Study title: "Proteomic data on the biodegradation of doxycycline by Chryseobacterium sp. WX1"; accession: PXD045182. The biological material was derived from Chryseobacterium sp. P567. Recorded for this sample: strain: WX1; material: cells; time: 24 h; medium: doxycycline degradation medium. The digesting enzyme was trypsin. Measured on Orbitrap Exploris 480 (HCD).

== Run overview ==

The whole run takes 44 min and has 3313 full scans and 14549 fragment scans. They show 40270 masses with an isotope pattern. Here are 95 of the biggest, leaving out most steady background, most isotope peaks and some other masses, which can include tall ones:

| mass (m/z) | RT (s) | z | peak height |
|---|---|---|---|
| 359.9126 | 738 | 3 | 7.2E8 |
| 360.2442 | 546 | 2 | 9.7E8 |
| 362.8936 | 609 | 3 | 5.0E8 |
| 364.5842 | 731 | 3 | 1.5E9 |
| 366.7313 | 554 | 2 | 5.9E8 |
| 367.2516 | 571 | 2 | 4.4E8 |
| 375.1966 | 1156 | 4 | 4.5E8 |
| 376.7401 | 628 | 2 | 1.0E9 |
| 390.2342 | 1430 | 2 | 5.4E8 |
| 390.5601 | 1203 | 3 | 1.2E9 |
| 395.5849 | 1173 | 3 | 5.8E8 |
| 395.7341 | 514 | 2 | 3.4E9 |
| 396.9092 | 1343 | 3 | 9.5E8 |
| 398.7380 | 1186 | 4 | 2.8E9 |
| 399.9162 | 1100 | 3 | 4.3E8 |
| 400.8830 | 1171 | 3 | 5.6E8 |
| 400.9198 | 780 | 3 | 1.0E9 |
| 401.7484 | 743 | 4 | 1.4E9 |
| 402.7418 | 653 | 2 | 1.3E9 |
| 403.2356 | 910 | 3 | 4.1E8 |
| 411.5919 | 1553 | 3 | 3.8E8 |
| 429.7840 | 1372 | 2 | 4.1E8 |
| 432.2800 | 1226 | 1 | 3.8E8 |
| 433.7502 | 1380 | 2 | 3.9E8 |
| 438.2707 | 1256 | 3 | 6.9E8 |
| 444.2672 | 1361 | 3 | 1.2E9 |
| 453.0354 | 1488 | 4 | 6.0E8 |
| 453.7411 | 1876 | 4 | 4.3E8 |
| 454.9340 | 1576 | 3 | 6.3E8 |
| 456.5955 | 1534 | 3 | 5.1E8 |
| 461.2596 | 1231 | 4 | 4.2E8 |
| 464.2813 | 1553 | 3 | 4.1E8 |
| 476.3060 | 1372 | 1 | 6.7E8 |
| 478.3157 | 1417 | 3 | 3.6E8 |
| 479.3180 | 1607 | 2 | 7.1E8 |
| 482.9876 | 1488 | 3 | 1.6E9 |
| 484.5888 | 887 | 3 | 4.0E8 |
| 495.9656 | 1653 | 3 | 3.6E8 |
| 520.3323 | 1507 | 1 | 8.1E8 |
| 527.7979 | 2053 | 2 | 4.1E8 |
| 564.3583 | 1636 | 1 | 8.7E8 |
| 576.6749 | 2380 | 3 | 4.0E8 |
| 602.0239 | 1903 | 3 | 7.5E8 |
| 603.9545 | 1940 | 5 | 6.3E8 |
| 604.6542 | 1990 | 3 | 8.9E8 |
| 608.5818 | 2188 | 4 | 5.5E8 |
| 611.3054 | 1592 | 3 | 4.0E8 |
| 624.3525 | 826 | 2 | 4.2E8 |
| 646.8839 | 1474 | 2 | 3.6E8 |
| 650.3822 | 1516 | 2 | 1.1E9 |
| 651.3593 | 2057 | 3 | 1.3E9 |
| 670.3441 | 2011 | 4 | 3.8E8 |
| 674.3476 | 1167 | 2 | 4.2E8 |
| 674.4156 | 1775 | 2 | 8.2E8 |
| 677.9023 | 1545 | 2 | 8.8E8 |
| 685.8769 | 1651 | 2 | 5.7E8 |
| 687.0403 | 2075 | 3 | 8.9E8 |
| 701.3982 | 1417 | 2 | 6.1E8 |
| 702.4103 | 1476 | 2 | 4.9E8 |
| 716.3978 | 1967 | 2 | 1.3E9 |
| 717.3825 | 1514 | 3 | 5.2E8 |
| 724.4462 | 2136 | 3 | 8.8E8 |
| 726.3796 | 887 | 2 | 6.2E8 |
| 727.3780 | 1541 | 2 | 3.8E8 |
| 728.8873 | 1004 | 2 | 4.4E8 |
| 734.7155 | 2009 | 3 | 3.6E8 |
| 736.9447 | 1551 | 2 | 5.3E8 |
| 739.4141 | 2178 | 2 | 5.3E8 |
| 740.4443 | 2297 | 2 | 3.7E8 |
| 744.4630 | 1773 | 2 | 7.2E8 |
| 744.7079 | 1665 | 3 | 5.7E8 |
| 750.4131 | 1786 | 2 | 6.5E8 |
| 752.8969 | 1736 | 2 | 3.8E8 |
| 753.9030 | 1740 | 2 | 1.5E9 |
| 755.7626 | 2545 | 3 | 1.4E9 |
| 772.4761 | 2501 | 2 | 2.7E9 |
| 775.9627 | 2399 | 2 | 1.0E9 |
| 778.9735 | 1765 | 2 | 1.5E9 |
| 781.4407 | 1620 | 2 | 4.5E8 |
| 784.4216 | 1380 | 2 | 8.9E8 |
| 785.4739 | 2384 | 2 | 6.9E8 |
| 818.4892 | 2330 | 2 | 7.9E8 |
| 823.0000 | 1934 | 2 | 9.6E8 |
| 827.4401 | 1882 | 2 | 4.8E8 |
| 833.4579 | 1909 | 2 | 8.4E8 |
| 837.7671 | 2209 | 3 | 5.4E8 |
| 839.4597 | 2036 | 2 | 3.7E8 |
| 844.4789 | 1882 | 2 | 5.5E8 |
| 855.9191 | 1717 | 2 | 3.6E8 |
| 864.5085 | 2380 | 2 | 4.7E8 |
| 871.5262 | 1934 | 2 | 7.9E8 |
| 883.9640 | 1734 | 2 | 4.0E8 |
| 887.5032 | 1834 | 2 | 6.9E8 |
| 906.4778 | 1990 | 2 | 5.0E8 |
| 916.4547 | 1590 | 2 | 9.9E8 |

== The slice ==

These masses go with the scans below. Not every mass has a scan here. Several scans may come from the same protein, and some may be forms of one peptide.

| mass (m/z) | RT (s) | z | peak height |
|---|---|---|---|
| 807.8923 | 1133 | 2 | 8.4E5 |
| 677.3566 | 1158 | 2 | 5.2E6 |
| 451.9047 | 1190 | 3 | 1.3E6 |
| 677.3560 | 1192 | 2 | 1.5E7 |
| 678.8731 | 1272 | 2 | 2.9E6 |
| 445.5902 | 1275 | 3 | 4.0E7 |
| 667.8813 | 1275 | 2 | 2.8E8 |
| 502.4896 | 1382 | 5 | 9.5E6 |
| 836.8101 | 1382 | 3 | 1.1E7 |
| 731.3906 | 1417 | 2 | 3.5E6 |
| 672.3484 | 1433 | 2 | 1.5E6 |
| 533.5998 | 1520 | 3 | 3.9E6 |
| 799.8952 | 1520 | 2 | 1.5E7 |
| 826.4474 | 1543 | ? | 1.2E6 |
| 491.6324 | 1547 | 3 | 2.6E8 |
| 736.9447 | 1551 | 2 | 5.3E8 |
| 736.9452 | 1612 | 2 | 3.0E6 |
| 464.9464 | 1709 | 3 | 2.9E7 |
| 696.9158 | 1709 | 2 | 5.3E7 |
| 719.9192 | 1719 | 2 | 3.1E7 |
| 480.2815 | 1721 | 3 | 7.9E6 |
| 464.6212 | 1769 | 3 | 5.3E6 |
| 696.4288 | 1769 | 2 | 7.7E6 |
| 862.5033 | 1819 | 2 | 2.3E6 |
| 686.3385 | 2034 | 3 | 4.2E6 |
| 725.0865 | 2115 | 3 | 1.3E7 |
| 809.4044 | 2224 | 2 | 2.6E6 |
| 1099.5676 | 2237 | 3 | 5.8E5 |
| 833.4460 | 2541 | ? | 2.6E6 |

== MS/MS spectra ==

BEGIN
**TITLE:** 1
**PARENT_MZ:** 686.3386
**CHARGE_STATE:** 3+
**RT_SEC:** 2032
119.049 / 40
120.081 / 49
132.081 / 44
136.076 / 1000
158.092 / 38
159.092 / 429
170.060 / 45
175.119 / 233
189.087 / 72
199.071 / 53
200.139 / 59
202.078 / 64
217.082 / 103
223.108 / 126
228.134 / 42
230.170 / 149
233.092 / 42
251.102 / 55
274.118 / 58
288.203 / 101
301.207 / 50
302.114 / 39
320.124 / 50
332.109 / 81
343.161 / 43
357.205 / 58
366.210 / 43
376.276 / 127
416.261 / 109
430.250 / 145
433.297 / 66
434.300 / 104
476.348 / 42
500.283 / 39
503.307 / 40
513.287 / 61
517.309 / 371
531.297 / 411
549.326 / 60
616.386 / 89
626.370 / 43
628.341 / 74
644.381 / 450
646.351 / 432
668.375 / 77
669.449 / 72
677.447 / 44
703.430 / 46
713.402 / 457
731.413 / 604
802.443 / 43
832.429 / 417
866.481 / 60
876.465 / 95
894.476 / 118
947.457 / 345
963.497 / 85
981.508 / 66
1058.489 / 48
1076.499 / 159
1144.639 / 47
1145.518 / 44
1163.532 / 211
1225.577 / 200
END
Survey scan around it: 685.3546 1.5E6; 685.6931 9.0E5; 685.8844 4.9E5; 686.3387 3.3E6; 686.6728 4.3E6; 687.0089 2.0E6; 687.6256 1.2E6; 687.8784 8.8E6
Peptide matches:
- [TMT6plex]-AETLSYSEDWETQLR (prob. 0.99)
Source protein: Anhydro-N-acetylmuramic acid kinase (EU348_03510, A0A411DIV2, Chryseobacterium indologenes)
Assignments: 175.119 y1+ | 288.203 y2+ | 416.261 y3+ | 517.309 y4+ | 646.351 y5+ | 832.429 y6+ | 947.457 y7+ | 1076.499 y8+ | 1163.532 y9+ | 301.207 b1+ | 430.250 b2+ | 531.297 b3+ | 644.381 b4+ | 731.413 b5+ | 894.476 b6+ | 981.508 b7+ | 1225.577 b9+ | 158.092 y1-NH3+ | 500.283 y4-NH3+ | 628.341 y5-H2O+ | 1058.489 y8-H2O+ | 1145.518 y9-H2O+ | 513.287 b3-H2O+ | 626.370 b4-H2O+ | 713.402 b5-H2O+ | 876.465 b6-H2O+ | 963.497 b7-H2O+ | 503.307 a3+ | 616.386 a4+ | 866.481 a6+ | 189.087 SE-CO internal | 199.071 SE-H2O internal | 217.082 SE internal | 223.108 SY-CO internal | 233.092 SY-H2O internal | 251.102 SY internal | 274.118 DW-CO internal | 302.114 DW internal | 332.109 SED internal | 136.076 Y immonium | 159.092 W immonium | 230.170 tag ion

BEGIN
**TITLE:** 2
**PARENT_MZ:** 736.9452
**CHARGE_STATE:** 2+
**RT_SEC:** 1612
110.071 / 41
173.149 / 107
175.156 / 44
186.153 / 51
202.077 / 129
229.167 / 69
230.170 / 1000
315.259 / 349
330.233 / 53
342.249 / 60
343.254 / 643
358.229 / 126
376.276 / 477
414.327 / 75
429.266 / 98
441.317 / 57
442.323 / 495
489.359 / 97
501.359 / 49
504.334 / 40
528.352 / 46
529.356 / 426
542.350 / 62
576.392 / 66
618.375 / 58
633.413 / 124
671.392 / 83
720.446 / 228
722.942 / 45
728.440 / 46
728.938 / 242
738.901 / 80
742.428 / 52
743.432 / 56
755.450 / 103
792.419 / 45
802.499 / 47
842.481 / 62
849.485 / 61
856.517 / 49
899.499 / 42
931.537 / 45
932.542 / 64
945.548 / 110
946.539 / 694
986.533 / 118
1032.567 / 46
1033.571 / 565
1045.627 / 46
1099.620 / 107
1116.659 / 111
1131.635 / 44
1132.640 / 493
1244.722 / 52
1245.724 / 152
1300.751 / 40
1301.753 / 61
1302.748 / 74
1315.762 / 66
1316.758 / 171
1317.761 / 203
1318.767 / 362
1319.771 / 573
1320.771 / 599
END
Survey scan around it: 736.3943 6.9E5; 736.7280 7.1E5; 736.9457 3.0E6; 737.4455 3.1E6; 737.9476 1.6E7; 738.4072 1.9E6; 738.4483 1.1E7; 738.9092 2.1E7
Peptide matches:
- [TMT6plex]-QAIEALNQK[TMT6plex] (prob. 0.90)
Source protein: RNA-binding protein (EU348_21585, A0A411DTJ1, Chryseobacterium indologenes)
Assignments: 376.276 y1+ | 504.334 y2+ | 618.375 y3+ | 802.499 y5+ | 931.537 y6+ | 358.229 b1+ | 429.266 b2+ | 542.350 b3+ | 671.392 b4+ | 742.428 b5+ | 330.233 a1+ | 230.170 tag ion

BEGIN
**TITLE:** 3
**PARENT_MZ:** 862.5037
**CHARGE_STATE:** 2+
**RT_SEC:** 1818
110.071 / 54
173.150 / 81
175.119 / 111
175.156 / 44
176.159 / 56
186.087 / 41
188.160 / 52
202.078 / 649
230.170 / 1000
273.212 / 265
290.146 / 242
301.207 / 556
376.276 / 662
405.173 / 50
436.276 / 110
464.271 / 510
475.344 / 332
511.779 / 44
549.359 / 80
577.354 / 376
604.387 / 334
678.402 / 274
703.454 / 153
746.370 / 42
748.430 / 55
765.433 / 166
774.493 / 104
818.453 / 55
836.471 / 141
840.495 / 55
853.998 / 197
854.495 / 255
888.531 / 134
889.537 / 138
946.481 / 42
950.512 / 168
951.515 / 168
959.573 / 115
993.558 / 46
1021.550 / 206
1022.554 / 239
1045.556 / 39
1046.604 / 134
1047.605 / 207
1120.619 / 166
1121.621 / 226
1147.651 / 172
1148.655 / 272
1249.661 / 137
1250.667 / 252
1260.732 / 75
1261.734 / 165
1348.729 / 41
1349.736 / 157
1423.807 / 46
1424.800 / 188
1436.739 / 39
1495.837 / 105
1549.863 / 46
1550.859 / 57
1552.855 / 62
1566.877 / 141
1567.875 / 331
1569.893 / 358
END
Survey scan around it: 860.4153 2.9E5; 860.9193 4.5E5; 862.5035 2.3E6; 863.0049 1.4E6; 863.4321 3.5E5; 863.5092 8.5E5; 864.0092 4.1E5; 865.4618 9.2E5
Peptide matches:
- [TMT6plex]-AYLTSANAVEVK[TMT6plex] (prob. 0.99)
Source protein: Aminotransferase class I/II-fold pyridoxal phosphate-dependent enzyme (EU348_11375, A0A411DN26, Chryseobacterium indologenes)
Assignments: 376.276 y1+ | 475.344 y2+ | 604.387 y3+ | 703.454 y4+ | 774.493 y5+ | 888.531 y6+ | 959.573 y7+ | 1046.604 y8+ | 1147.651 y9+ | 1260.732 y10+ | 1423.807 y11+ | 301.207 b1+ | 464.271 b2+ | 577.354 b3+ | 678.402 b4+ | 765.433 b5+ | 836.471 b6+ | 950.512 b7+ | 1021.550 b8+ | 1120.619 b9+ | 1249.661 b10+ | 1348.729 b11+ | 818.453 b6-H2O+ | 273.212 a1+ | 436.276 a2+ | 549.359 a3+ | 993.558 a8+ | 186.087 AN internal | 230.170 tag ion | 889.537 y6+ isotope | 951.515 b7+ isotope | 1022.554 b8+ isotope | 1121.621 b9+ isotope

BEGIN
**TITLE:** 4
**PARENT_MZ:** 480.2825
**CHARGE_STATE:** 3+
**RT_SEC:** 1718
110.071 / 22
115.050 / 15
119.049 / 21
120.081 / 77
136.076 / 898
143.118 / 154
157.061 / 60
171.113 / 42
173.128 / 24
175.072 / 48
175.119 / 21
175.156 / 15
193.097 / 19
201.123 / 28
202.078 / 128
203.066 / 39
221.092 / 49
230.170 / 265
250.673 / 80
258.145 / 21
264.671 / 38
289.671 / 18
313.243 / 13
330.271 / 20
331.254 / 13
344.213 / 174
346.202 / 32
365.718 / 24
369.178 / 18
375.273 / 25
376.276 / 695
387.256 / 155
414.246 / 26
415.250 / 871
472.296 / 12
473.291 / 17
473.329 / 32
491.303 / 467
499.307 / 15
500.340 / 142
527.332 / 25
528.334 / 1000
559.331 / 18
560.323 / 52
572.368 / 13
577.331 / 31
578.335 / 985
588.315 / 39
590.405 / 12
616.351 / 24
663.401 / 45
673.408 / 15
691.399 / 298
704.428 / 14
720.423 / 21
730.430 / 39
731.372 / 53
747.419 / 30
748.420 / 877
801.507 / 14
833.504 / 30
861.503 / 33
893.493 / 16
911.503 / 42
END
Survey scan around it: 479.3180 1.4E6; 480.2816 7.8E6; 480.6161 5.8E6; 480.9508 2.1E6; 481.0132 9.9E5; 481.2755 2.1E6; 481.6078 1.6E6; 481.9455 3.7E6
Peptide matches:
- [TMT6plex]-NAIYGLSDK[TMT6plex] (prob. 0.98)
Source protein: SdiA-regulated family protein (EU348_14110, A0A411DPH9, Chryseobacterium indologenes)
Assignments: 376.276 y1+ | 491.303 y2+ | 578.335 y3+ | 289.671 y3++ | 911.503 y6+ | 344.213 b1+ | 415.250 b2+ | 528.334 b3+ | 691.399 b4+ | 748.420 b5+ | 861.503 b6+ | 473.291 y2-H2O+ | 560.323 y3-H2O+ | 673.408 y4-H2O+ | 730.430 y5-H2O+ | 365.718 y5-H2O++ | 893.493 y6-H2O+ | 387.256 a2+ | 500.340 a3+ | 663.401 a4+ | 720.423 a5+ | 833.504 a6+ | 143.118 GL-CO internal | 171.113 GL internal | 173.128 LS-CO internal | 175.072 SD-CO internal | 193.097 YG-CO internal | 201.123 LS internal | 203.066 SD internal | 221.092 YG internal | 258.145 GLS internal | 136.076 Y immonium | 230.170 tag ion

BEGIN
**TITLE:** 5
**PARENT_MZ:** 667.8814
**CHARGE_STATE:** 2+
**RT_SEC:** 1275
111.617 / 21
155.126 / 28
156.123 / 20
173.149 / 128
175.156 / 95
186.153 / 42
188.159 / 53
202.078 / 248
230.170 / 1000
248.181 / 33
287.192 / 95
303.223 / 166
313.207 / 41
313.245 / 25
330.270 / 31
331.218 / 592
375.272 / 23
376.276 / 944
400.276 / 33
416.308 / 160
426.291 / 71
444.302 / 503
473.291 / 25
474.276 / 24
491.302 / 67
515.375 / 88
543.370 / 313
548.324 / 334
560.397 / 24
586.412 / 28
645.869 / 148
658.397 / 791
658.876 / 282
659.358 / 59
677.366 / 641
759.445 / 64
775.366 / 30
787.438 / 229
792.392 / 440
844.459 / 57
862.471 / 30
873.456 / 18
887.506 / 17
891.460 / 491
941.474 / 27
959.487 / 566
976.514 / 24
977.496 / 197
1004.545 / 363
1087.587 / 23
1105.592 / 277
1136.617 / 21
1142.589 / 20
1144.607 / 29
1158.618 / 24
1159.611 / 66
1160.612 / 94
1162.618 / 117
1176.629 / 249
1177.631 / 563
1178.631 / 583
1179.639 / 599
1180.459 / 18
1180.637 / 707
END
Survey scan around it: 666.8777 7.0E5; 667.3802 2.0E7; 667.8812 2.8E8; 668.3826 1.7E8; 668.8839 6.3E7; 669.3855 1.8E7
Peptide matches:
- [TMT6plex]-TIVDEGDK[TMT6plex] (prob. 0.99)
Source protein: Aminotransferase class I/II-fold pyridoxal phosphate-dependent enzyme (EU348_11375, A0A411DN26, Chryseobacterium indologenes)
Assignments: 376.276 y1+ | 491.302 y2+ | 548.324 y3+ | 677.366 y4+ | 792.392 y5+ | 891.460 y6+ | 1004.545 y7+ | 331.218 b1+ | 444.302 b2+ | 543.370 b3+ | 658.397 b4+ | 787.438 b5+ | 844.459 b6+ | 959.487 b7+ | 473.291 y2-H2O+ | 474.276 y2-NH3+ | 659.358 y4-H2O+ | 775.366 y5-NH3+ | 873.456 y6-H2O+ | 426.291 b2-H2O+ | 941.474 b7-H2O+ | 303.223 a1+ | 416.308 a2+ | 515.375 a3+ | 759.445 a5+ | 658.876 parent-H2O++ | 230.170 tag ion

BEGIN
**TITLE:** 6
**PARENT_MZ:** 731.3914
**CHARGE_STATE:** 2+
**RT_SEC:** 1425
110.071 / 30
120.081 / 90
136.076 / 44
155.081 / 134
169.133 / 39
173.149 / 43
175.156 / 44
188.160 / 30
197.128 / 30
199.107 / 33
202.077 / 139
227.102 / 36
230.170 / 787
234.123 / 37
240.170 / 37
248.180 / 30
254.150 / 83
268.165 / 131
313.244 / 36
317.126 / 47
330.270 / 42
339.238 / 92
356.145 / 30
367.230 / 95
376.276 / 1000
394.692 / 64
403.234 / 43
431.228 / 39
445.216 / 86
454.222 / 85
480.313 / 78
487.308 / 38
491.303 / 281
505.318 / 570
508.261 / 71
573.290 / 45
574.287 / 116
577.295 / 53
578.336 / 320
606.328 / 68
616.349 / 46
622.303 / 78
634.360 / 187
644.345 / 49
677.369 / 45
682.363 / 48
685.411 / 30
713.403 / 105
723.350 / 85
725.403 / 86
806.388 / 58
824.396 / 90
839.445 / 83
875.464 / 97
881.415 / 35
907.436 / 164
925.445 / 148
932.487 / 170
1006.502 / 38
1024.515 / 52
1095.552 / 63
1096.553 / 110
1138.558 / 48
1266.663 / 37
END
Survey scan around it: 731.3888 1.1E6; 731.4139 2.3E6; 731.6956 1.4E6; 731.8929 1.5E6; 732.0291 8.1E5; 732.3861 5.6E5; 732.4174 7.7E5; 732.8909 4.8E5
Peptide matches:
- VPGLYGPTADDK[TMT6plex] (prob. 0.99)
Source protein: Damage-inducible protein DinB (EU348_10915, A0A411DMR8, Chryseobacterium indologenes)
Assignments: 376.276 y1+ | 491.303 y2+ | 606.328 y3+ | 677.369 y4+ | 875.464 y6+ | 932.487 y7+ | 1095.552 y8+ | 197.128 b2+ | 254.150 b3+ | 367.230 b4+ | 169.133 a2+ | 339.238 a4+ | 268.165 PGL internal | 431.228 PGLY internal | 136.076 Y immonium | 230.170 tag ion

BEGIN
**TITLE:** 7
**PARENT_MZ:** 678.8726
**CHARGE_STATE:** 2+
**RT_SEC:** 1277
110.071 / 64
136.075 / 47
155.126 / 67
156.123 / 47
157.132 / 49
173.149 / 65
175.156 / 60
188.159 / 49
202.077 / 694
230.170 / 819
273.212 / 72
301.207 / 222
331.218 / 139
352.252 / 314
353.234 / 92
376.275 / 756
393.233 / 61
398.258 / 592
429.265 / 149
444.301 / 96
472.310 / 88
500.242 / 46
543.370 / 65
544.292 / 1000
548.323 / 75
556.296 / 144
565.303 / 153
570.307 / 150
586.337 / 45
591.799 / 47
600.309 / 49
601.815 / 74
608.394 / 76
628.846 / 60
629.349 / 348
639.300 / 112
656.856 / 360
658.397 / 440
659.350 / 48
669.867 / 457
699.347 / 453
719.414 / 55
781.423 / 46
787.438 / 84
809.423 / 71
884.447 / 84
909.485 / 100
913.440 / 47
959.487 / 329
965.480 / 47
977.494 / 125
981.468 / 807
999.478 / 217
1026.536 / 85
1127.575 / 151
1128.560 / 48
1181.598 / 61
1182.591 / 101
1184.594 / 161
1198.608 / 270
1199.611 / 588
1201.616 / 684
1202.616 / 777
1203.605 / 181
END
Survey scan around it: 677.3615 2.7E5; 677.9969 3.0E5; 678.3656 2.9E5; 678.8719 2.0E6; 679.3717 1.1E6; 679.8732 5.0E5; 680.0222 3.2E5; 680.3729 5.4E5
Against scan 5, the neutral mass is about 21.98 Da heavier. Recurring here: that scan's b1+, b2+, b3+, b4+, b5+ and y1+. Moved by the same mass: that scan's b7+ to 981.468, y3+ to 570.307, y4+ to 699.347, y6+ to 913.440, y7+ to 1026.536.
Peptide matches:
- [TMT6plex]-TIVDEGDK[TMT6plex] and a sodium ion in place of a proton (+21.982 Da), position not fixed by the fragments (prob. 0.90)
Source protein: Aminotransferase class I/II-fold pyridoxal phosphate-dependent enzyme (EU348_11375, A0A411DN26, Chryseobacterium indologenes)
Assignments: 376.275 y1+ | 570.307 y3+ | 699.347 y4+ | 913.440 y6+ | 1026.536 y7+ | 331.218 b1+ | 444.301 b2+ | 543.370 b3+ | 658.397 b4+ | 787.438 b5+ | 981.468 b7+ | 669.867 parent-H2O++ | 230.170 tag ion

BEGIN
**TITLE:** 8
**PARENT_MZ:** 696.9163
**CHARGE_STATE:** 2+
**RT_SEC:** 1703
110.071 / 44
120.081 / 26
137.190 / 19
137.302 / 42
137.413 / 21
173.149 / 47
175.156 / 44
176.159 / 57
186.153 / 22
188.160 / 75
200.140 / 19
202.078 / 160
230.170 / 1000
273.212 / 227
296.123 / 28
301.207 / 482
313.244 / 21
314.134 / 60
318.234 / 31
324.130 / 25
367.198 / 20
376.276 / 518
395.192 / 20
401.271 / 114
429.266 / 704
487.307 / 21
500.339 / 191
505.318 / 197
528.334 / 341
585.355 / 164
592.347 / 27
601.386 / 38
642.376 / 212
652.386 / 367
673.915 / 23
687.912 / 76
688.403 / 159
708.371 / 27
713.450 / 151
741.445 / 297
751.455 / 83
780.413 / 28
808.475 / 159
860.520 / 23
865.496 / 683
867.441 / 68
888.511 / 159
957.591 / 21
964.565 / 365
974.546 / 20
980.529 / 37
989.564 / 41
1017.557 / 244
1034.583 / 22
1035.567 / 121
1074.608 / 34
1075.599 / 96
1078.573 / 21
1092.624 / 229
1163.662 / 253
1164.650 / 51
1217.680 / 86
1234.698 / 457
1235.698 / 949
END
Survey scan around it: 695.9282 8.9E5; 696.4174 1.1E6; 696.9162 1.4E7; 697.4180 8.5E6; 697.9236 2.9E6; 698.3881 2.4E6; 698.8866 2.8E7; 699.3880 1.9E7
Peptide matches:
- [TMT6plex]-AQVGGVFEK[TMT6plex] (prob. 0.99)
Source protein: DEAD/DEAH box helicase (EU348_16960, A0A411DR08, Chryseobacterium indologenes)
Assignments: 376.276 y1+ | 505.318 y2+ | 652.386 y3+ | 751.455 y4+ | 808.475 y5+ | 865.496 y6+ | 964.565 y7+ | 1092.624 y8+ | 301.207 b1+ | 429.266 b2+ | 528.334 b3+ | 585.355 b4+ | 642.376 b5+ | 741.445 b6+ | 888.511 b7+ | 1017.557 b8+ | 487.307 y2-H2O+ | 1074.608 y8-H2O+ | 1075.599 y8-NH3+ | 273.212 a1+ | 401.271 a2+ | 500.339 a3+ | 713.450 a6+ | 860.520 a7+ | 989.564 a8+ | 687.912 parent-H2O++ | 688.403 parent-NH3++ | 120.081 F immonium | 230.170 tag ion

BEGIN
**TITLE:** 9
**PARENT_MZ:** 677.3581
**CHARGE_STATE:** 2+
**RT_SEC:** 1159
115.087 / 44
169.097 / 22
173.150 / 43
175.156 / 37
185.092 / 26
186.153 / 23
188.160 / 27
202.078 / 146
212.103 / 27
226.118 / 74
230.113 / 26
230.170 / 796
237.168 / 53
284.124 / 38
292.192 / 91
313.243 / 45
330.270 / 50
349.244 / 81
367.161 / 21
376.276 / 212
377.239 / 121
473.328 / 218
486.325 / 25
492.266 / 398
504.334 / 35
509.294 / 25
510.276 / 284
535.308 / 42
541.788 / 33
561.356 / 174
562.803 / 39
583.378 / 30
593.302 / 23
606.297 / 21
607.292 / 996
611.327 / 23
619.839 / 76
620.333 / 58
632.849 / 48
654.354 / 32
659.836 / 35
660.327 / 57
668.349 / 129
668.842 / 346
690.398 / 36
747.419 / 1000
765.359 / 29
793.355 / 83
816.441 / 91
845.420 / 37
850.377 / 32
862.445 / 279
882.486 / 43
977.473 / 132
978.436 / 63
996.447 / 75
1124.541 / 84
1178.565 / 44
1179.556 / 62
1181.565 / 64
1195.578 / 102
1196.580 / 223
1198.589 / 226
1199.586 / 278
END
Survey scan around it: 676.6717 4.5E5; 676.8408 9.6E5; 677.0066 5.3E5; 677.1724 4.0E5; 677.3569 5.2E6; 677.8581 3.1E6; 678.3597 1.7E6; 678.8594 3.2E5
Peptide matches:
- [TMT6plex]-FN[Deamidated]N[Deamidated]GEGQK[TMT6plex] (prob. 0.99)
Source protein: Type VI secretion system needle protein Hcp (EU348_11755, A0A411DN77, Chryseobacterium indologenes)
Assignments: 376.276 y1+ | 504.334 y2+ | 561.356 y3+ | 690.398 y4+ | 747.419 y5+ | 862.445 y6+ | 977.473 y7+ | 377.239 b1+ | 492.266 b2+ | 607.292 b3+ | 793.355 b5+ | 850.377 b6+ | 978.436 b7+ | 486.325 y2-H2O+ | 845.420 y6-NH3+ | 349.244 a1+ | 765.359 a5+ | 668.349 parent-H2O++ | 668.842 parent-NH3++ | 230.170 tag ion

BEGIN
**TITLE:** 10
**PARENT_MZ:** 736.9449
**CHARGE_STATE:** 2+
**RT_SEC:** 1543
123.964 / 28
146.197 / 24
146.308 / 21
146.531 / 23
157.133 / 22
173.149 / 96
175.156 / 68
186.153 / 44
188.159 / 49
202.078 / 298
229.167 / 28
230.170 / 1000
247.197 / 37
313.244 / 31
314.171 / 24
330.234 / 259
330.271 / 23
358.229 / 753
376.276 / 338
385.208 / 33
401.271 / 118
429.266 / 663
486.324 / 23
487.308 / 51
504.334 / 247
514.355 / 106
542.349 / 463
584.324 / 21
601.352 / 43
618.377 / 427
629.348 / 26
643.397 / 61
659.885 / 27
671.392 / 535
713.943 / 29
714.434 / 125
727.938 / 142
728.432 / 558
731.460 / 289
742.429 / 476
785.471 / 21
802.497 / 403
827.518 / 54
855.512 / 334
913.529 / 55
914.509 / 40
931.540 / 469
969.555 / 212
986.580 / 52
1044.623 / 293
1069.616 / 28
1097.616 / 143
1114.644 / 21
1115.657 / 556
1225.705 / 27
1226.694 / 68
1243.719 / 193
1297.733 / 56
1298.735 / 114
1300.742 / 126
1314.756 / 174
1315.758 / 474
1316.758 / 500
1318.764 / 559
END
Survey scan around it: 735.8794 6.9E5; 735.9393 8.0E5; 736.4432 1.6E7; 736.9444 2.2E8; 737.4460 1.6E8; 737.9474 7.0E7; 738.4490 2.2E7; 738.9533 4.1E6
Same precursor as scan 2. Recurring here: scan 2's b3+, b4+, b5+, y1+, y2+, y3+, y5+ and y6+.
Peptide matches:
- [TMT6plex]-QAIEALNQK[TMT6plex] (prob. 0.99)
Source protein: RNA-binding protein (EU348_21585, A0A411DTJ1, Chryseobacterium indologenes)
Assignments: 376.276 y1+ | 504.334 y2+ | 618.377 y3+ | 731.460 y4+ | 802.497 y5+ | 931.540 y6+ | 1044.623 y7+ | 1115.657 y8+ | 358.229 b1+ | 429.266 b2+ | 542.349 b3+ | 671.392 b4+ | 742.429 b5+ | 855.512 b6+ | 969.555 b7+ | 1097.616 b8+ | 486.324 y2-H2O+ | 487.308 y2-NH3+ | 601.352 y3-NH3+ | 714.434 y4-NH3+ | 785.471 y5-NH3+ | 913.529 y6-H2O+ | 914.509 y6-NH3+ | 330.234 a1+ | 401.271 a2+ | 514.355 a3+ | 643.397 a4+ | 827.518 a6+ | 1069.616 a8+ | 727.938 parent-H2O++ | 728.432 parent-NH3++ | 314.171 AIE internal | 385.208 AIEA internal | 230.170 tag ion

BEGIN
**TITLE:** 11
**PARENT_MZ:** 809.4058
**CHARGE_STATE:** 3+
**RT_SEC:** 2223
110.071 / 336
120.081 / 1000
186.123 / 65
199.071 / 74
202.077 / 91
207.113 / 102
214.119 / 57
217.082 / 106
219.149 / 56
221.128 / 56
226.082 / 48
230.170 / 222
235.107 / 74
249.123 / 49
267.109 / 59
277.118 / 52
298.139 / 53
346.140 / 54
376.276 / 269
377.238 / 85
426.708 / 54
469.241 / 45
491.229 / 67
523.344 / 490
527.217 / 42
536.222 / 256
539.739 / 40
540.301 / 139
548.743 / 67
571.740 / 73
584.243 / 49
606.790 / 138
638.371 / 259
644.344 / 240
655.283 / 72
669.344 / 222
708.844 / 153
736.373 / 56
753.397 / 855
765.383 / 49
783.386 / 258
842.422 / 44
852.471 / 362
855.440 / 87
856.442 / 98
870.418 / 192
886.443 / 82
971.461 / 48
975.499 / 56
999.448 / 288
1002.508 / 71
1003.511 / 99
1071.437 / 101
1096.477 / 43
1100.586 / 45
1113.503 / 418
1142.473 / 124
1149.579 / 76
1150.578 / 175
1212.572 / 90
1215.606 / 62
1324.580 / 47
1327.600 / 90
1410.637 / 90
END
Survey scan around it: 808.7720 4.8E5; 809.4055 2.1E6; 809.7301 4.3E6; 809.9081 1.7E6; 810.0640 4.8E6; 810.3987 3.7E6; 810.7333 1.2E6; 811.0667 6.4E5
Peptide matches:
- [TMT6plex]-FYENSENVDVFVN[Deamidated]DFK[TMT6plex] at M+1 (prob. 0.90)
Source protein: Aminotransferase class I/II-fold pyridoxal phosphate-dependent enzyme (EU348_11375, A0A411DN26, Chryseobacterium indologenes)
Assignments: 376.276 y1+ | 523.344 y2+ | 638.371 y3+ | 753.397 y4+ | 852.471 y5+ | 377.238 b1+ | 540.301 b2+ | 669.344 b3+ | 783.386 b4+ | 870.418 b5+ | 1113.503 b7+ | 1212.572 b8+ | 1327.600 b9+ | 736.373 y4-NH3+ | 765.383 b4-H2O+ | 1096.477 b7-NH3+ | 842.422 a5+ | 186.123 NV-CO internal | 199.071 SE-H2O internal | 214.119 NV internal | 217.082 SE internal | 120.081 F immonium | 230.170 tag ion

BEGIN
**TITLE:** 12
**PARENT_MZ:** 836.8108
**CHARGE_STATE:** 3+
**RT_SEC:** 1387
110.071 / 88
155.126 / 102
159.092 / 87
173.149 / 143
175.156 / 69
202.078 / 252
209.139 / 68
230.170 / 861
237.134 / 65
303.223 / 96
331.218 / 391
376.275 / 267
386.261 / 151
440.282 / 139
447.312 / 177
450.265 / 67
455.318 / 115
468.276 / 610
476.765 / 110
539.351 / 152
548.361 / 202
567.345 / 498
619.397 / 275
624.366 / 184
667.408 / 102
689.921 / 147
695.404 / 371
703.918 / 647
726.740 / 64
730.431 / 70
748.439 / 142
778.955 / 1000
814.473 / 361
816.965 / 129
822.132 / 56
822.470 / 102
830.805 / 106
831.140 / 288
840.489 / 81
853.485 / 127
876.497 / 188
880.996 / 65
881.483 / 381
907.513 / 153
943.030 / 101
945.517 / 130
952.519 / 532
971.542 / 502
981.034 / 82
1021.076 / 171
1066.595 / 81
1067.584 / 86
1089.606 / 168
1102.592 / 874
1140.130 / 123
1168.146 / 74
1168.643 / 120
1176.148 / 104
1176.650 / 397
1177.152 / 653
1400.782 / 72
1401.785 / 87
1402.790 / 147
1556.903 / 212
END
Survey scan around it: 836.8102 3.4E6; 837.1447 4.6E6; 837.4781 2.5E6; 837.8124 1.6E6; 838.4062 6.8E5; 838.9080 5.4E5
Peptide matches:
- [TMT6plex]-THVGAWAPK[TMT6plex]PEQEATAK[TMT6plex] (prob. 0.99)
Source protein: Aminotransferase class I/II-fold pyridoxal phosphate-dependent enzyme (EU348_11375, A0A411DN26, Chryseobacterium indologenes)
Assignments: 376.275 y1+ | 447.312 y2+ | 548.361 y3+ | 619.397 y4+ | 748.439 y5+ | 876.497 y6+ | 1102.592 y8+ | 730.431 y9++ | 1556.903 y10+ | 778.955 y10++ | 814.473 y11++ | 907.513 y12++ | 943.030 y13++ | 971.542 y14++ | 1021.076 y15++ | 1089.606 y16++ | 726.740 y16+++ | 331.218 b1+ | 468.276 b2+ | 567.345 b3+ | 624.366 b4+ | 695.404 b5+ | 881.483 b6+ | 952.519 b7+ | 476.765 b7++ | 703.918 b9++ | 816.965 b11++ | 880.996 b12++ | 945.517 b13++ | 981.034 b14++ | 450.265 b2-H2O+ | 303.223 a1+ | 440.282 a2+ | 539.351 a3+ | 667.408 a5+ | 853.485 a6+ | 830.805 parent-H2O+++ | 831.140 parent-NH3+++ | 209.139 HV-CO internal | 237.134 HV internal | 455.318 PK[TMT6plex] internal | 110.071 H immonium | 159.092 W immonium | 230.170 tag ion

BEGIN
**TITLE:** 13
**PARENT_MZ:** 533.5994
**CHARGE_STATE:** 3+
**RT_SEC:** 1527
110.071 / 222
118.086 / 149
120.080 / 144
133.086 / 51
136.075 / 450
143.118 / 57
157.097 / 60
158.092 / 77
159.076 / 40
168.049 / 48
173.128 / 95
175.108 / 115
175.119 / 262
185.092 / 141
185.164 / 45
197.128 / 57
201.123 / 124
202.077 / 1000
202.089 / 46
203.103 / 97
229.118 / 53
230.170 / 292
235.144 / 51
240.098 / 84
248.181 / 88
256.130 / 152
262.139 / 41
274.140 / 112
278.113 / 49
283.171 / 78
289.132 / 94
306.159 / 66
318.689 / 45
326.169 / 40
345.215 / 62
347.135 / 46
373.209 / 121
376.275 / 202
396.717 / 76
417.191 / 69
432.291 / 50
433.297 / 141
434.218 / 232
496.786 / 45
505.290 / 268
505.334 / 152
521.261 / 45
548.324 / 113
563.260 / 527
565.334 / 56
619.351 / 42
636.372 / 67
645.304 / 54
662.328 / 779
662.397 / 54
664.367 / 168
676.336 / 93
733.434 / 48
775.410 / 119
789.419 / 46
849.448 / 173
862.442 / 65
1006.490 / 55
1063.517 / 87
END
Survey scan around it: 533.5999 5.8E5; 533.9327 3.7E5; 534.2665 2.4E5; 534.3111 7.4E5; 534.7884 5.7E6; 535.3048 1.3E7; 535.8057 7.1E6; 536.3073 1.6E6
Peptide matches:
- TTAVYGGSSIVEQMR (prob. 0.99)
Source protein: DEAD/DEAH box helicase (EU348_16960, A0A411DR08, Chryseobacterium indologenes)
Assignments: 175.119 y1+ | 306.159 y2+ | 434.218 y3+ | 563.260 y4+ | 662.328 y5+ | 775.410 y6+ | 862.442 y7+ | 1006.490 y9+ | 1063.517 y10+ | 203.103 b2+ | 274.140 b3+ | 373.209 b4+ | 158.092 y1-NH3+ | 289.132 y2-NH3+ | 417.191 y3-NH3+ | 645.304 y5-NH3+ | 185.092 b2-H2O+ | 256.130 b3-H2O+ | 175.108 a2+ | 345.215 a4+ | 173.128 SI-CO internal | 201.123 SI internal | 229.118 VE internal | 278.113 YGG internal | 136.075 Y immonium

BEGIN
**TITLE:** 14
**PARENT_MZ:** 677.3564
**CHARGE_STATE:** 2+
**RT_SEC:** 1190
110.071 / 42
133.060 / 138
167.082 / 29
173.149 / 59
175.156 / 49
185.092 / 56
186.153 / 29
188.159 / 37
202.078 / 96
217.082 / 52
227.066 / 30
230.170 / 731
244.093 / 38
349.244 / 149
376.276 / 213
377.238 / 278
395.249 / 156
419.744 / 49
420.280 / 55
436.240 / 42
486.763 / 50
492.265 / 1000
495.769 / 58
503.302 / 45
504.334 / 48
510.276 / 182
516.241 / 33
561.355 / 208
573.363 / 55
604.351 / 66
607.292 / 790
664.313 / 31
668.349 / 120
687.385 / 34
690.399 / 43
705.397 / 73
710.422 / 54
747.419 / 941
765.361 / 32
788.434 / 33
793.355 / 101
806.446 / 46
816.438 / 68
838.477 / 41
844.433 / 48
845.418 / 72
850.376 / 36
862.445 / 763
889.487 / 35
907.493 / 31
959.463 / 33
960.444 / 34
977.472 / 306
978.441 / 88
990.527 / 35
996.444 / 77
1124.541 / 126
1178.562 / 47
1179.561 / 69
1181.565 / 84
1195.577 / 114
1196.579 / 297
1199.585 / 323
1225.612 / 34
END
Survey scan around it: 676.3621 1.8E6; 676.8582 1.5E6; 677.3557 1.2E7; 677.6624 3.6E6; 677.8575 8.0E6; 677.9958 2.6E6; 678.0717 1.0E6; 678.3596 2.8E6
Same precursor as scan 9. The peaks in common include that scan's b7+, y1+, y2+, y3+, y4+, y5+, y6+ and y7+.
Peptide matches:
- [TMT6plex]-FN[Deamidated]N[Deamidated]GEGQK[TMT6plex] (prob. 0.99)
Source protein: Type VI secretion system needle protein Hcp (EU348_11755, A0A411DN77, Chryseobacterium indologenes)
Assignments: 376.276 y1+ | 504.334 y2+ | 561.355 y3+ | 690.399 y4+ | 747.419 y5+ | 862.445 y6+ | 977.472 y7+ | 377.238 b1+ | 492.265 b2+ | 607.292 b3+ | 664.313 b4+ | 793.355 b5+ | 850.376 b6+ | 978.441 b7+ | 844.433 y6-H2O+ | 845.418 y6-NH3+ | 959.463 y7-H2O+ | 349.244 a1+ | 765.361 a5+ | 668.349 parent-H2O++ | 244.093 GEG internal | 230.170 tag ion

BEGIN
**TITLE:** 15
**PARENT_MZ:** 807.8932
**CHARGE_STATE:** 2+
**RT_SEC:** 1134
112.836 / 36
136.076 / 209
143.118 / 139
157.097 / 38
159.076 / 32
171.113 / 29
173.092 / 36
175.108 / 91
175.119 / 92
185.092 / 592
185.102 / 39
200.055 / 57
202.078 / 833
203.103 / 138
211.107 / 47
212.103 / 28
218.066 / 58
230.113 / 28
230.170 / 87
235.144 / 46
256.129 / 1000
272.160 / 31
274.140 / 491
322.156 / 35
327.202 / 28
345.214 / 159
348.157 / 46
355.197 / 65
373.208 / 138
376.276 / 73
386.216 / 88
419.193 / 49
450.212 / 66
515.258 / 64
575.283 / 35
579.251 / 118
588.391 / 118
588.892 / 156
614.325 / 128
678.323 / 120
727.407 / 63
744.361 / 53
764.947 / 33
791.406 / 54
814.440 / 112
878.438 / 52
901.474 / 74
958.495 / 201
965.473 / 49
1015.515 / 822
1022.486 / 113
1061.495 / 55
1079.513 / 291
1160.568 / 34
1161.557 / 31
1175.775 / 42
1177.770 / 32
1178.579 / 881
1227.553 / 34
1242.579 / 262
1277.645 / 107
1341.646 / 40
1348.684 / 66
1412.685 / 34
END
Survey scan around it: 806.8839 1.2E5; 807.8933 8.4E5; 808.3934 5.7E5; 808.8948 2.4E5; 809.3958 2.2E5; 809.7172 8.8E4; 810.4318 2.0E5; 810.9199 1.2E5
Compared with scan 13, the neutral mass is about 16.00 Da heavier. Recurring here: that scan's b2+, b3+, b4+ and y1+. Shifted by that mass: that scan's y2+ to 322.156, y3+ to 450.212, y4+ to 579.251, y5+ to 678.323, y6+ to 791.406.
Peptide matches:
- TTAVYGGSSIVEQM[Oxidation]R (prob. 0.99)
Source protein: DEAD/DEAH box helicase (EU348_16960, A0A411DR08, Chryseobacterium indologenes)
Assignments: 175.119 y1+ | 322.156 y2+ | 450.212 y3+ | 579.251 y4+ | 678.323 y5+ | 791.406 y6+ | 878.438 y7+ | 965.473 y8+ | 1022.486 y9+ | 1079.513 y10+ | 1242.579 y11+ | 1341.646 y12+ | 1412.685 y13+ | 203.103 b2+ | 274.140 b3+ | 373.208 b4+ | 386.216 y3-CH4SO+ | 515.258 y4-CH4SO+ | 614.325 y5-CH4SO+ | 727.407 y6-CH4SO+ | 814.440 y7-CH4SO+ | 901.474 y8-CH4SO+ | 958.495 y9-CH4SO+ | 1015.515 y10-CH4SO+ | 1061.495 y10-H2O+ | 1178.579 y11-CH4SO+ | 1277.645 y12-CH4SO+ | 1348.684 y13-CH4SO+ | 185.092 b2-H2O+ | 256.129 b3-H2O+ | 355.197 b4-H2O+ | 575.283 b6-H2O+ | 175.108 a2+ | 345.214 a4+ | 143.118 AV-CO internal | 171.113 AV internal | 173.092 TA internal | 272.160 TAV internal | 136.076 Y immonium

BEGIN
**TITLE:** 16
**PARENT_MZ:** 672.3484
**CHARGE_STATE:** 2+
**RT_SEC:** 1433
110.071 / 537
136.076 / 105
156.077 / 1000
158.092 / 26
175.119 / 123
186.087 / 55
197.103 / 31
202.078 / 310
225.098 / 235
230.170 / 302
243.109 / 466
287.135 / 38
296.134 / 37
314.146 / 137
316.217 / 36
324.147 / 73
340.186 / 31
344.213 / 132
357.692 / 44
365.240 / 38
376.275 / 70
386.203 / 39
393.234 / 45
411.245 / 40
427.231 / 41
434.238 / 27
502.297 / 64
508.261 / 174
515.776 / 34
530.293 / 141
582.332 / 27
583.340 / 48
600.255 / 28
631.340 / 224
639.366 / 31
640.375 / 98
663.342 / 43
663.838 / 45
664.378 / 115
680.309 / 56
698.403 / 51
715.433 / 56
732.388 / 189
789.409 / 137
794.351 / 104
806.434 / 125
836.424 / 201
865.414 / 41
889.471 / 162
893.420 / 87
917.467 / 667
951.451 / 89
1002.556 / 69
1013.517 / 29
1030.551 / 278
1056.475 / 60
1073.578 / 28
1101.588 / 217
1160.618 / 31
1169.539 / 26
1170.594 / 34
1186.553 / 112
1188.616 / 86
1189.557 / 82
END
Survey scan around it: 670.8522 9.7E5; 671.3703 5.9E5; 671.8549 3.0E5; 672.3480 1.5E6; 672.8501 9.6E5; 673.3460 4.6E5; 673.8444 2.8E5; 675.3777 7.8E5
Peptide matches:
- [TMT6plex]-NWTTGQLASH (prob. 0.99)
Source protein: Damage-inducible protein DinB (EU348_10915, A0A411DMR8, Chryseobacterium indologenes)
Assignments: 156.077 y1+ | 243.109 y2+ | 314.146 y3+ | 427.231 y4+ | 344.213 b1+ | 530.293 b2+ | 631.340 b3+ | 732.388 b4+ | 789.409 b5+ | 917.467 b6+ | 1030.551 b7+ | 1101.588 b8+ | 1188.616 b9+ | 225.098 y2-H2O+ | 296.134 y3-H2O+ | 1013.517 b7-NH3+ | 316.217 a1+ | 502.297 a2+ | 889.471 a6+ | 1002.556 a7+ | 1160.618 a9+ | 663.342 parent-H2O++ | 663.838 parent-NH3++ | 158.092 GQ-CO internal | 186.087 GQ internal | 287.135 TGQ internal | 110.071 H immonium | 230.170 tag ion

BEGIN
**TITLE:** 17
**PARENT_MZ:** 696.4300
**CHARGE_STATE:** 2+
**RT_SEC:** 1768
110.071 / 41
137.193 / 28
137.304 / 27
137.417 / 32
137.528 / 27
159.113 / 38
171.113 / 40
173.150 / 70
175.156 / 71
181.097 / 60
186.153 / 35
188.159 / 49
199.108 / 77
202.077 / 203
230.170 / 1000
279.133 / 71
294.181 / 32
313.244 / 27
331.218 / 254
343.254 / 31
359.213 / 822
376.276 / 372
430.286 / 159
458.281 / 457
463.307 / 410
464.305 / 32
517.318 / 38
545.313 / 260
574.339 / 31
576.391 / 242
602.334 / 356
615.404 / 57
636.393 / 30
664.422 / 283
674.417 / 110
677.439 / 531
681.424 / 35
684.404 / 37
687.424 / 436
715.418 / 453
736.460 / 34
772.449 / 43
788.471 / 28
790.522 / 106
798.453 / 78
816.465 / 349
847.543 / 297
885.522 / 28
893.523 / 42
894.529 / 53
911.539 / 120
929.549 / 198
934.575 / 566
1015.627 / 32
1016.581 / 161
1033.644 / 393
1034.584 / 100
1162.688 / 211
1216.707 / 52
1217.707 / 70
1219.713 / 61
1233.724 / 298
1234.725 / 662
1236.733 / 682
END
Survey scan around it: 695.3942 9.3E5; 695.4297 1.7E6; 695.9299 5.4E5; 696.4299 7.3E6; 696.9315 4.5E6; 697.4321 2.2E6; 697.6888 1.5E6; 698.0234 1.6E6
Peptide matches:
- [TMT6plex]-EVSGITLSK[TMT6plex] (prob. 0.99)
Source protein: SdiA-regulated family protein (EU348_14110, A0A411DPH9, Chryseobacterium indologenes)
Assignments: 376.276 y1+ | 463.307 y2+ | 576.391 y3+ | 677.439 y4+ | 790.522 y5+ | 847.543 y6+ | 934.575 y7+ | 1033.644 y8+ | 359.213 b1+ | 458.281 b2+ | 545.313 b3+ | 602.334 b4+ | 715.418 b5+ | 816.465 b6+ | 929.549 b7+ | 1016.581 b8+ | 1015.627 y8-H2O+ | 798.453 b6-H2O+ | 911.539 b7-H2O+ | 331.218 a1+ | 430.286 a2+ | 574.339 a4+ | 788.471 a6+ | 687.424 parent-H2O++ | 171.113 GI internal | 230.170 tag ion

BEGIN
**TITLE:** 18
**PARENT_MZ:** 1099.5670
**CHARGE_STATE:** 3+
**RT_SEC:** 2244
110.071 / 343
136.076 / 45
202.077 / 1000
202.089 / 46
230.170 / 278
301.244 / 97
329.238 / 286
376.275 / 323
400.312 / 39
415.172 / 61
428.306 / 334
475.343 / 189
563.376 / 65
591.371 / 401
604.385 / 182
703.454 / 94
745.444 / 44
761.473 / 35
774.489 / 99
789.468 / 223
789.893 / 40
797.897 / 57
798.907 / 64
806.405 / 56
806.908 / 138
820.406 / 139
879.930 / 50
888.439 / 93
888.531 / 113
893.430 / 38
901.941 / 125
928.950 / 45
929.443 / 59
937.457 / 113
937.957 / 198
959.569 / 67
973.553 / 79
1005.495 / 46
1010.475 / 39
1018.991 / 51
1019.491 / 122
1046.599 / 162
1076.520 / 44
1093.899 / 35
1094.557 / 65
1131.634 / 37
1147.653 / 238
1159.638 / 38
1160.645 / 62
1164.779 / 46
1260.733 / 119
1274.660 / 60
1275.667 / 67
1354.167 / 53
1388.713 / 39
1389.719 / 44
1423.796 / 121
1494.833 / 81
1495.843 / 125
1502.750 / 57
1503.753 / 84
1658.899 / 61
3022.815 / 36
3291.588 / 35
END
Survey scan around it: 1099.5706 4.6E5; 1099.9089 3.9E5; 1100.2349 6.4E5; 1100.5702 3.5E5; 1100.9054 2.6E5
Relative to scan 3, the neutral mass is about 1572.69 Da heavier. Recurring here: scan 3's y4+, y5+, y6+, y7+, y8+, y9+, y10+ and y11+.
Peptide matches:
- [TMT6plex]-VVYPTPSWN[Deamidated]NNHYAYLTSANAVEVK[TMT6plex] (prob. 0.95)
Source protein: Aminotransferase class I/II-fold pyridoxal phosphate-dependent enzyme (EU348_11375, A0A411DN26, Chryseobacterium indologenes)
Assignments: 376.275 y1+ | 475.343 y2+ | 604.385 y3+ | 703.454 y4+ | 774.489 y5+ | 888.531 y6+ | 959.569 y7+ | 1046.599 y8+ | 1147.653 y9+ | 1260.733 y10+ | 1423.796 y11+ | 1494.833 y12+ | 329.238 b1+ | 428.306 b2+ | 591.371 b3+ | 789.468 b5+ | 973.553 b7+ | 1159.638 b8+ | 1274.660 b9+ | 1388.713 b10+ | 1502.750 b11+ | 820.406 b12++ | 901.941 b13++ | 937.457 b14++ | 1018.991 b15++ | 893.430 b13-NH3++ | 928.950 b14-NH3++ | 1010.475 b15-NH3++ | 301.244 a1+ | 400.312 a2+ | 563.376 a3+ | 761.473 a5+ | 1131.634 a8+ | 1093.899 parent-NH3+++ | 415.172 NHY internal | 110.071 H immonium | 136.076 Y immonium | 230.170 tag ion | 937.957 b14++ isotope | 1019.491 b15++ isotope | 1275.667 b9+ isotope | 1389.719 b10+ isotope | 1495.843 y12+ isotope | 1503.753 b11+ isotope

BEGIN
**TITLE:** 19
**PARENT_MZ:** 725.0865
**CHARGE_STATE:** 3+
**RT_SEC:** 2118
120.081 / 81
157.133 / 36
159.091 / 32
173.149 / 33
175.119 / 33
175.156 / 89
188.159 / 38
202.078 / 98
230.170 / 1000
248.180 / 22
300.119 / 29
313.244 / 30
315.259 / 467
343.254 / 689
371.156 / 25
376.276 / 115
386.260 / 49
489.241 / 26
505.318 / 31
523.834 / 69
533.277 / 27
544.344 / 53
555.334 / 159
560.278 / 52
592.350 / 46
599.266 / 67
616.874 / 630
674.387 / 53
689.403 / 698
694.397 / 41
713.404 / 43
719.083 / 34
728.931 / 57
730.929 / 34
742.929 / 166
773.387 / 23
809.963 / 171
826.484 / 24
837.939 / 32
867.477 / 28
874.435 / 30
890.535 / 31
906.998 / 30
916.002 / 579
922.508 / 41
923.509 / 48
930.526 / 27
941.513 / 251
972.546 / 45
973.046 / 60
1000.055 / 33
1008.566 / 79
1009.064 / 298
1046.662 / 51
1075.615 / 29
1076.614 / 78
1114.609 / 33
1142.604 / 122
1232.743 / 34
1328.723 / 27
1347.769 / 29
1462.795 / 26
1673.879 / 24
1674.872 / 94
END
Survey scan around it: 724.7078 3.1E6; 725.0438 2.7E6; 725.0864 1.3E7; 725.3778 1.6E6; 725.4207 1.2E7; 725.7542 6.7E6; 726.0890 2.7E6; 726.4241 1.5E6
Peptide matches:
- [TMT6plex]-IPDSALDWK[TMT6plex]PSEK[TMT6plex] (prob. 0.99)
Source protein: Damage-inducible protein DinB (EU348_10915, A0A411DMR8, Chryseobacterium indologenes)
Assignments: 376.276 y1+ | 505.318 y2+ | 592.350 y3+ | 689.403 y4+ | 1046.662 y5+ | 523.834 y5++ | 1232.743 y6+ | 616.874 y6++ | 1347.769 y7+ | 674.387 y7++ | 730.929 y8++ | 809.963 y10++ | 867.477 y11++ | 916.002 y12++ | 343.254 b1+ | 555.334 b3+ | 713.404 b5+ | 826.484 b6+ | 941.513 b7+ | 742.929 b9++ | 906.998 y12-H2O++ | 923.509 b7-H2O+ | 315.259 a1+ | 719.083 parent-H2O+++ | 300.119 PDS internal | 371.156 PDSA internal | 544.344 WK[TMT6plex] internal | 599.266 PDSALD internal | 159.091 W immonium | 230.170 tag ion

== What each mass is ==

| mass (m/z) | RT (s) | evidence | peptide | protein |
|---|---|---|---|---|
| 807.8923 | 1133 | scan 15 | TTAVYGGSSIVEQM[Oxidation]R | DEAD/DEAH box helicase (A0A411DR08) |
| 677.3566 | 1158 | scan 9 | [TMT6plex]-FN[Deamidated]N[Deamidated]GEGQK[TMT6plex] | Type VI secretion system needle protein Hcp (A0A411DN77) |
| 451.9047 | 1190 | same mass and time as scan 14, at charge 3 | [TMT6plex]-FN[Deamidated]N[Deamidated]GEGQK[TMT6plex] | Type VI secretion system needle protein Hcp (A0A411DN77) |
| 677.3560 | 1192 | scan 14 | [TMT6plex]-FN[Deamidated]N[Deamidated]GEGQK[TMT6plex] | Type VI secretion system needle protein Hcp (A0A411DN77) |
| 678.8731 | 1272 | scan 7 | [TMT6plex]-TIVDEGDK[TMT6plex], carrying a sodium ion in place of a proton (+21.982 Da) at an undetermined site | Aminotransferase class I/II-fold pyridoxal phosphate-dependent enzyme (A0A411DN26) |
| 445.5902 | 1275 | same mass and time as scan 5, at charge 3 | [TMT6plex]-TIVDEGDK[TMT6plex] | Aminotransferase class I/II-fold pyridoxal phosphate-dependent enzyme (A0A411DN26) |
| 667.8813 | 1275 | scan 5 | [TMT6plex]-TIVDEGDK[TMT6plex] | Aminotransferase class I/II-fold pyridoxal phosphate-dependent enzyme (A0A411DN26) |
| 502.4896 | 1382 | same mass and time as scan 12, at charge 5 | [TMT6plex]-THVGAWAPK[TMT6plex]PEQEATAK[TMT6plex] | Aminotransferase class I/II-fold pyridoxal phosphate-dependent enzyme (A0A411DN26) |
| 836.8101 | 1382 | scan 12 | [TMT6plex]-THVGAWAPK[TMT6plex]PEQEATAK[TMT6plex] | Aminotransferase class I/II-fold pyridoxal phosphate-dependent enzyme (A0A411DN26) |
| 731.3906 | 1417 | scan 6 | VPGLYGPTADDK[TMT6plex] | Damage-inducible protein DinB (A0A411DMR8) |
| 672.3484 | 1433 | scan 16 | [TMT6plex]-NWTTGQLASH | Damage-inducible protein DinB (A0A411DMR8) |
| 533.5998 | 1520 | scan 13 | TTAVYGGSSIVEQMR | DEAD/DEAH box helicase (A0A411DR08) |
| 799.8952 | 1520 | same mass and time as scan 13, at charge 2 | TTAVYGGSSIVEQMR | DEAD/DEAH box helicase (A0A411DR08) |
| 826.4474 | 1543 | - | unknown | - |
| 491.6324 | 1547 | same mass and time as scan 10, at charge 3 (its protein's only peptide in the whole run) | [TMT6plex]-QAIEALNQK[TMT6plex] | RNA-binding protein (A0A411DTJ1) (rests on one peptide) |
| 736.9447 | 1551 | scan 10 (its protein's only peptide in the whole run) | [TMT6plex]-QAIEALNQK[TMT6plex] | RNA-binding protein (A0A411DTJ1) (rests on one peptide) |
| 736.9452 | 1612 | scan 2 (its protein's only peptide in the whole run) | [TMT6plex]-QAIEALNQK[TMT6plex] | RNA-binding protein (A0A411DTJ1) (rests on one peptide) |
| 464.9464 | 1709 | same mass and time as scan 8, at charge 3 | [TMT6plex]-AQVGGVFEK[TMT6plex] | DEAD/DEAH box helicase (A0A411DR08) |
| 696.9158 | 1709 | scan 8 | [TMT6plex]-AQVGGVFEK[TMT6plex] | DEAD/DEAH box helicase (A0A411DR08) |
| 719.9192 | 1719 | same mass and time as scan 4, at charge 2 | [TMT6plex]-NAIYGLSDK[TMT6plex] | SdiA-regulated family protein (A0A411DPH9) |
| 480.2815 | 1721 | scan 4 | [TMT6plex]-NAIYGLSDK[TMT6plex] | SdiA-regulated family protein (A0A411DPH9) |
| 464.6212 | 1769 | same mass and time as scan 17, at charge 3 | [TMT6plex]-EVSGITLSK[TMT6plex] | SdiA-regulated family protein (A0A411DPH9) |
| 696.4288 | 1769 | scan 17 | [TMT6plex]-EVSGITLSK[TMT6plex] | SdiA-regulated family protein (A0A411DPH9) |
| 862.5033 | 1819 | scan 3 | [TMT6plex]-AYLTSANAVEVK[TMT6plex] | Aminotransferase class I/II-fold pyridoxal phosphate-dependent enzyme (A0A411DN26) |
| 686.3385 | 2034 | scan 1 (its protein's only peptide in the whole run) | [TMT6plex]-AETLSYSEDWETQLR | Anhydro-N-acetylmuramic acid kinase (A0A411DIV2) (rests on one peptide) |
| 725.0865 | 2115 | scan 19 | [TMT6plex]-IPDSALDWK[TMT6plex]PSEK[TMT6plex] | Damage-inducible protein DinB (A0A411DMR8) |
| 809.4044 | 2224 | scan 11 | [TMT6plex]-FYENSENVDVFVN[Deamidated]DFK[TMT6plex] at M+1 | Aminotransferase class I/II-fold pyridoxal phosphate-dependent enzyme (A0A411DN26) |
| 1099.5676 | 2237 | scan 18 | [TMT6plex]-VVYPTPSWN[Deamidated]NNHYAYLTSANAVEVK[TMT6plex] | Aminotransferase class I/II-fold pyridoxal phosphate-dependent enzyme (A0A411DN26) |
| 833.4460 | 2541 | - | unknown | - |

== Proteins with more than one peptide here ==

- Scans 3, 5, 7, 11, 12 and 18: 5 peptides of Aminotransferase class I/II-fold pyridoxal phosphate-dependent enzyme (EU348_11375, A0A411DN26, Chryseobacterium indologenes). These scans cover residues 112-144 and 273-305 of its 417 residues.
- Scans 4 and 17: 2 peptides of SdiA-regulated family protein (EU348_14110, A0A411DPH9, Chryseobacterium indologenes). These scans cover residues 41-49 and 64-72 of its 290 residues.
- Scans 6, 16 and 19: 3 peptides of Damage-inducible protein DinB (EU348_10915, A0A411DMR8, Chryseobacterium indologenes). These scans cover residues 24-46 and 153-164 of its 165 residues.
- Scans 8, 13 and 15: 2 peptides of DEAD/DEAH box helicase (EU348_16960, A0A411DR08, Chryseobacterium indologenes). These scans cover residues 103-117 and 379-387 of its 565 residues.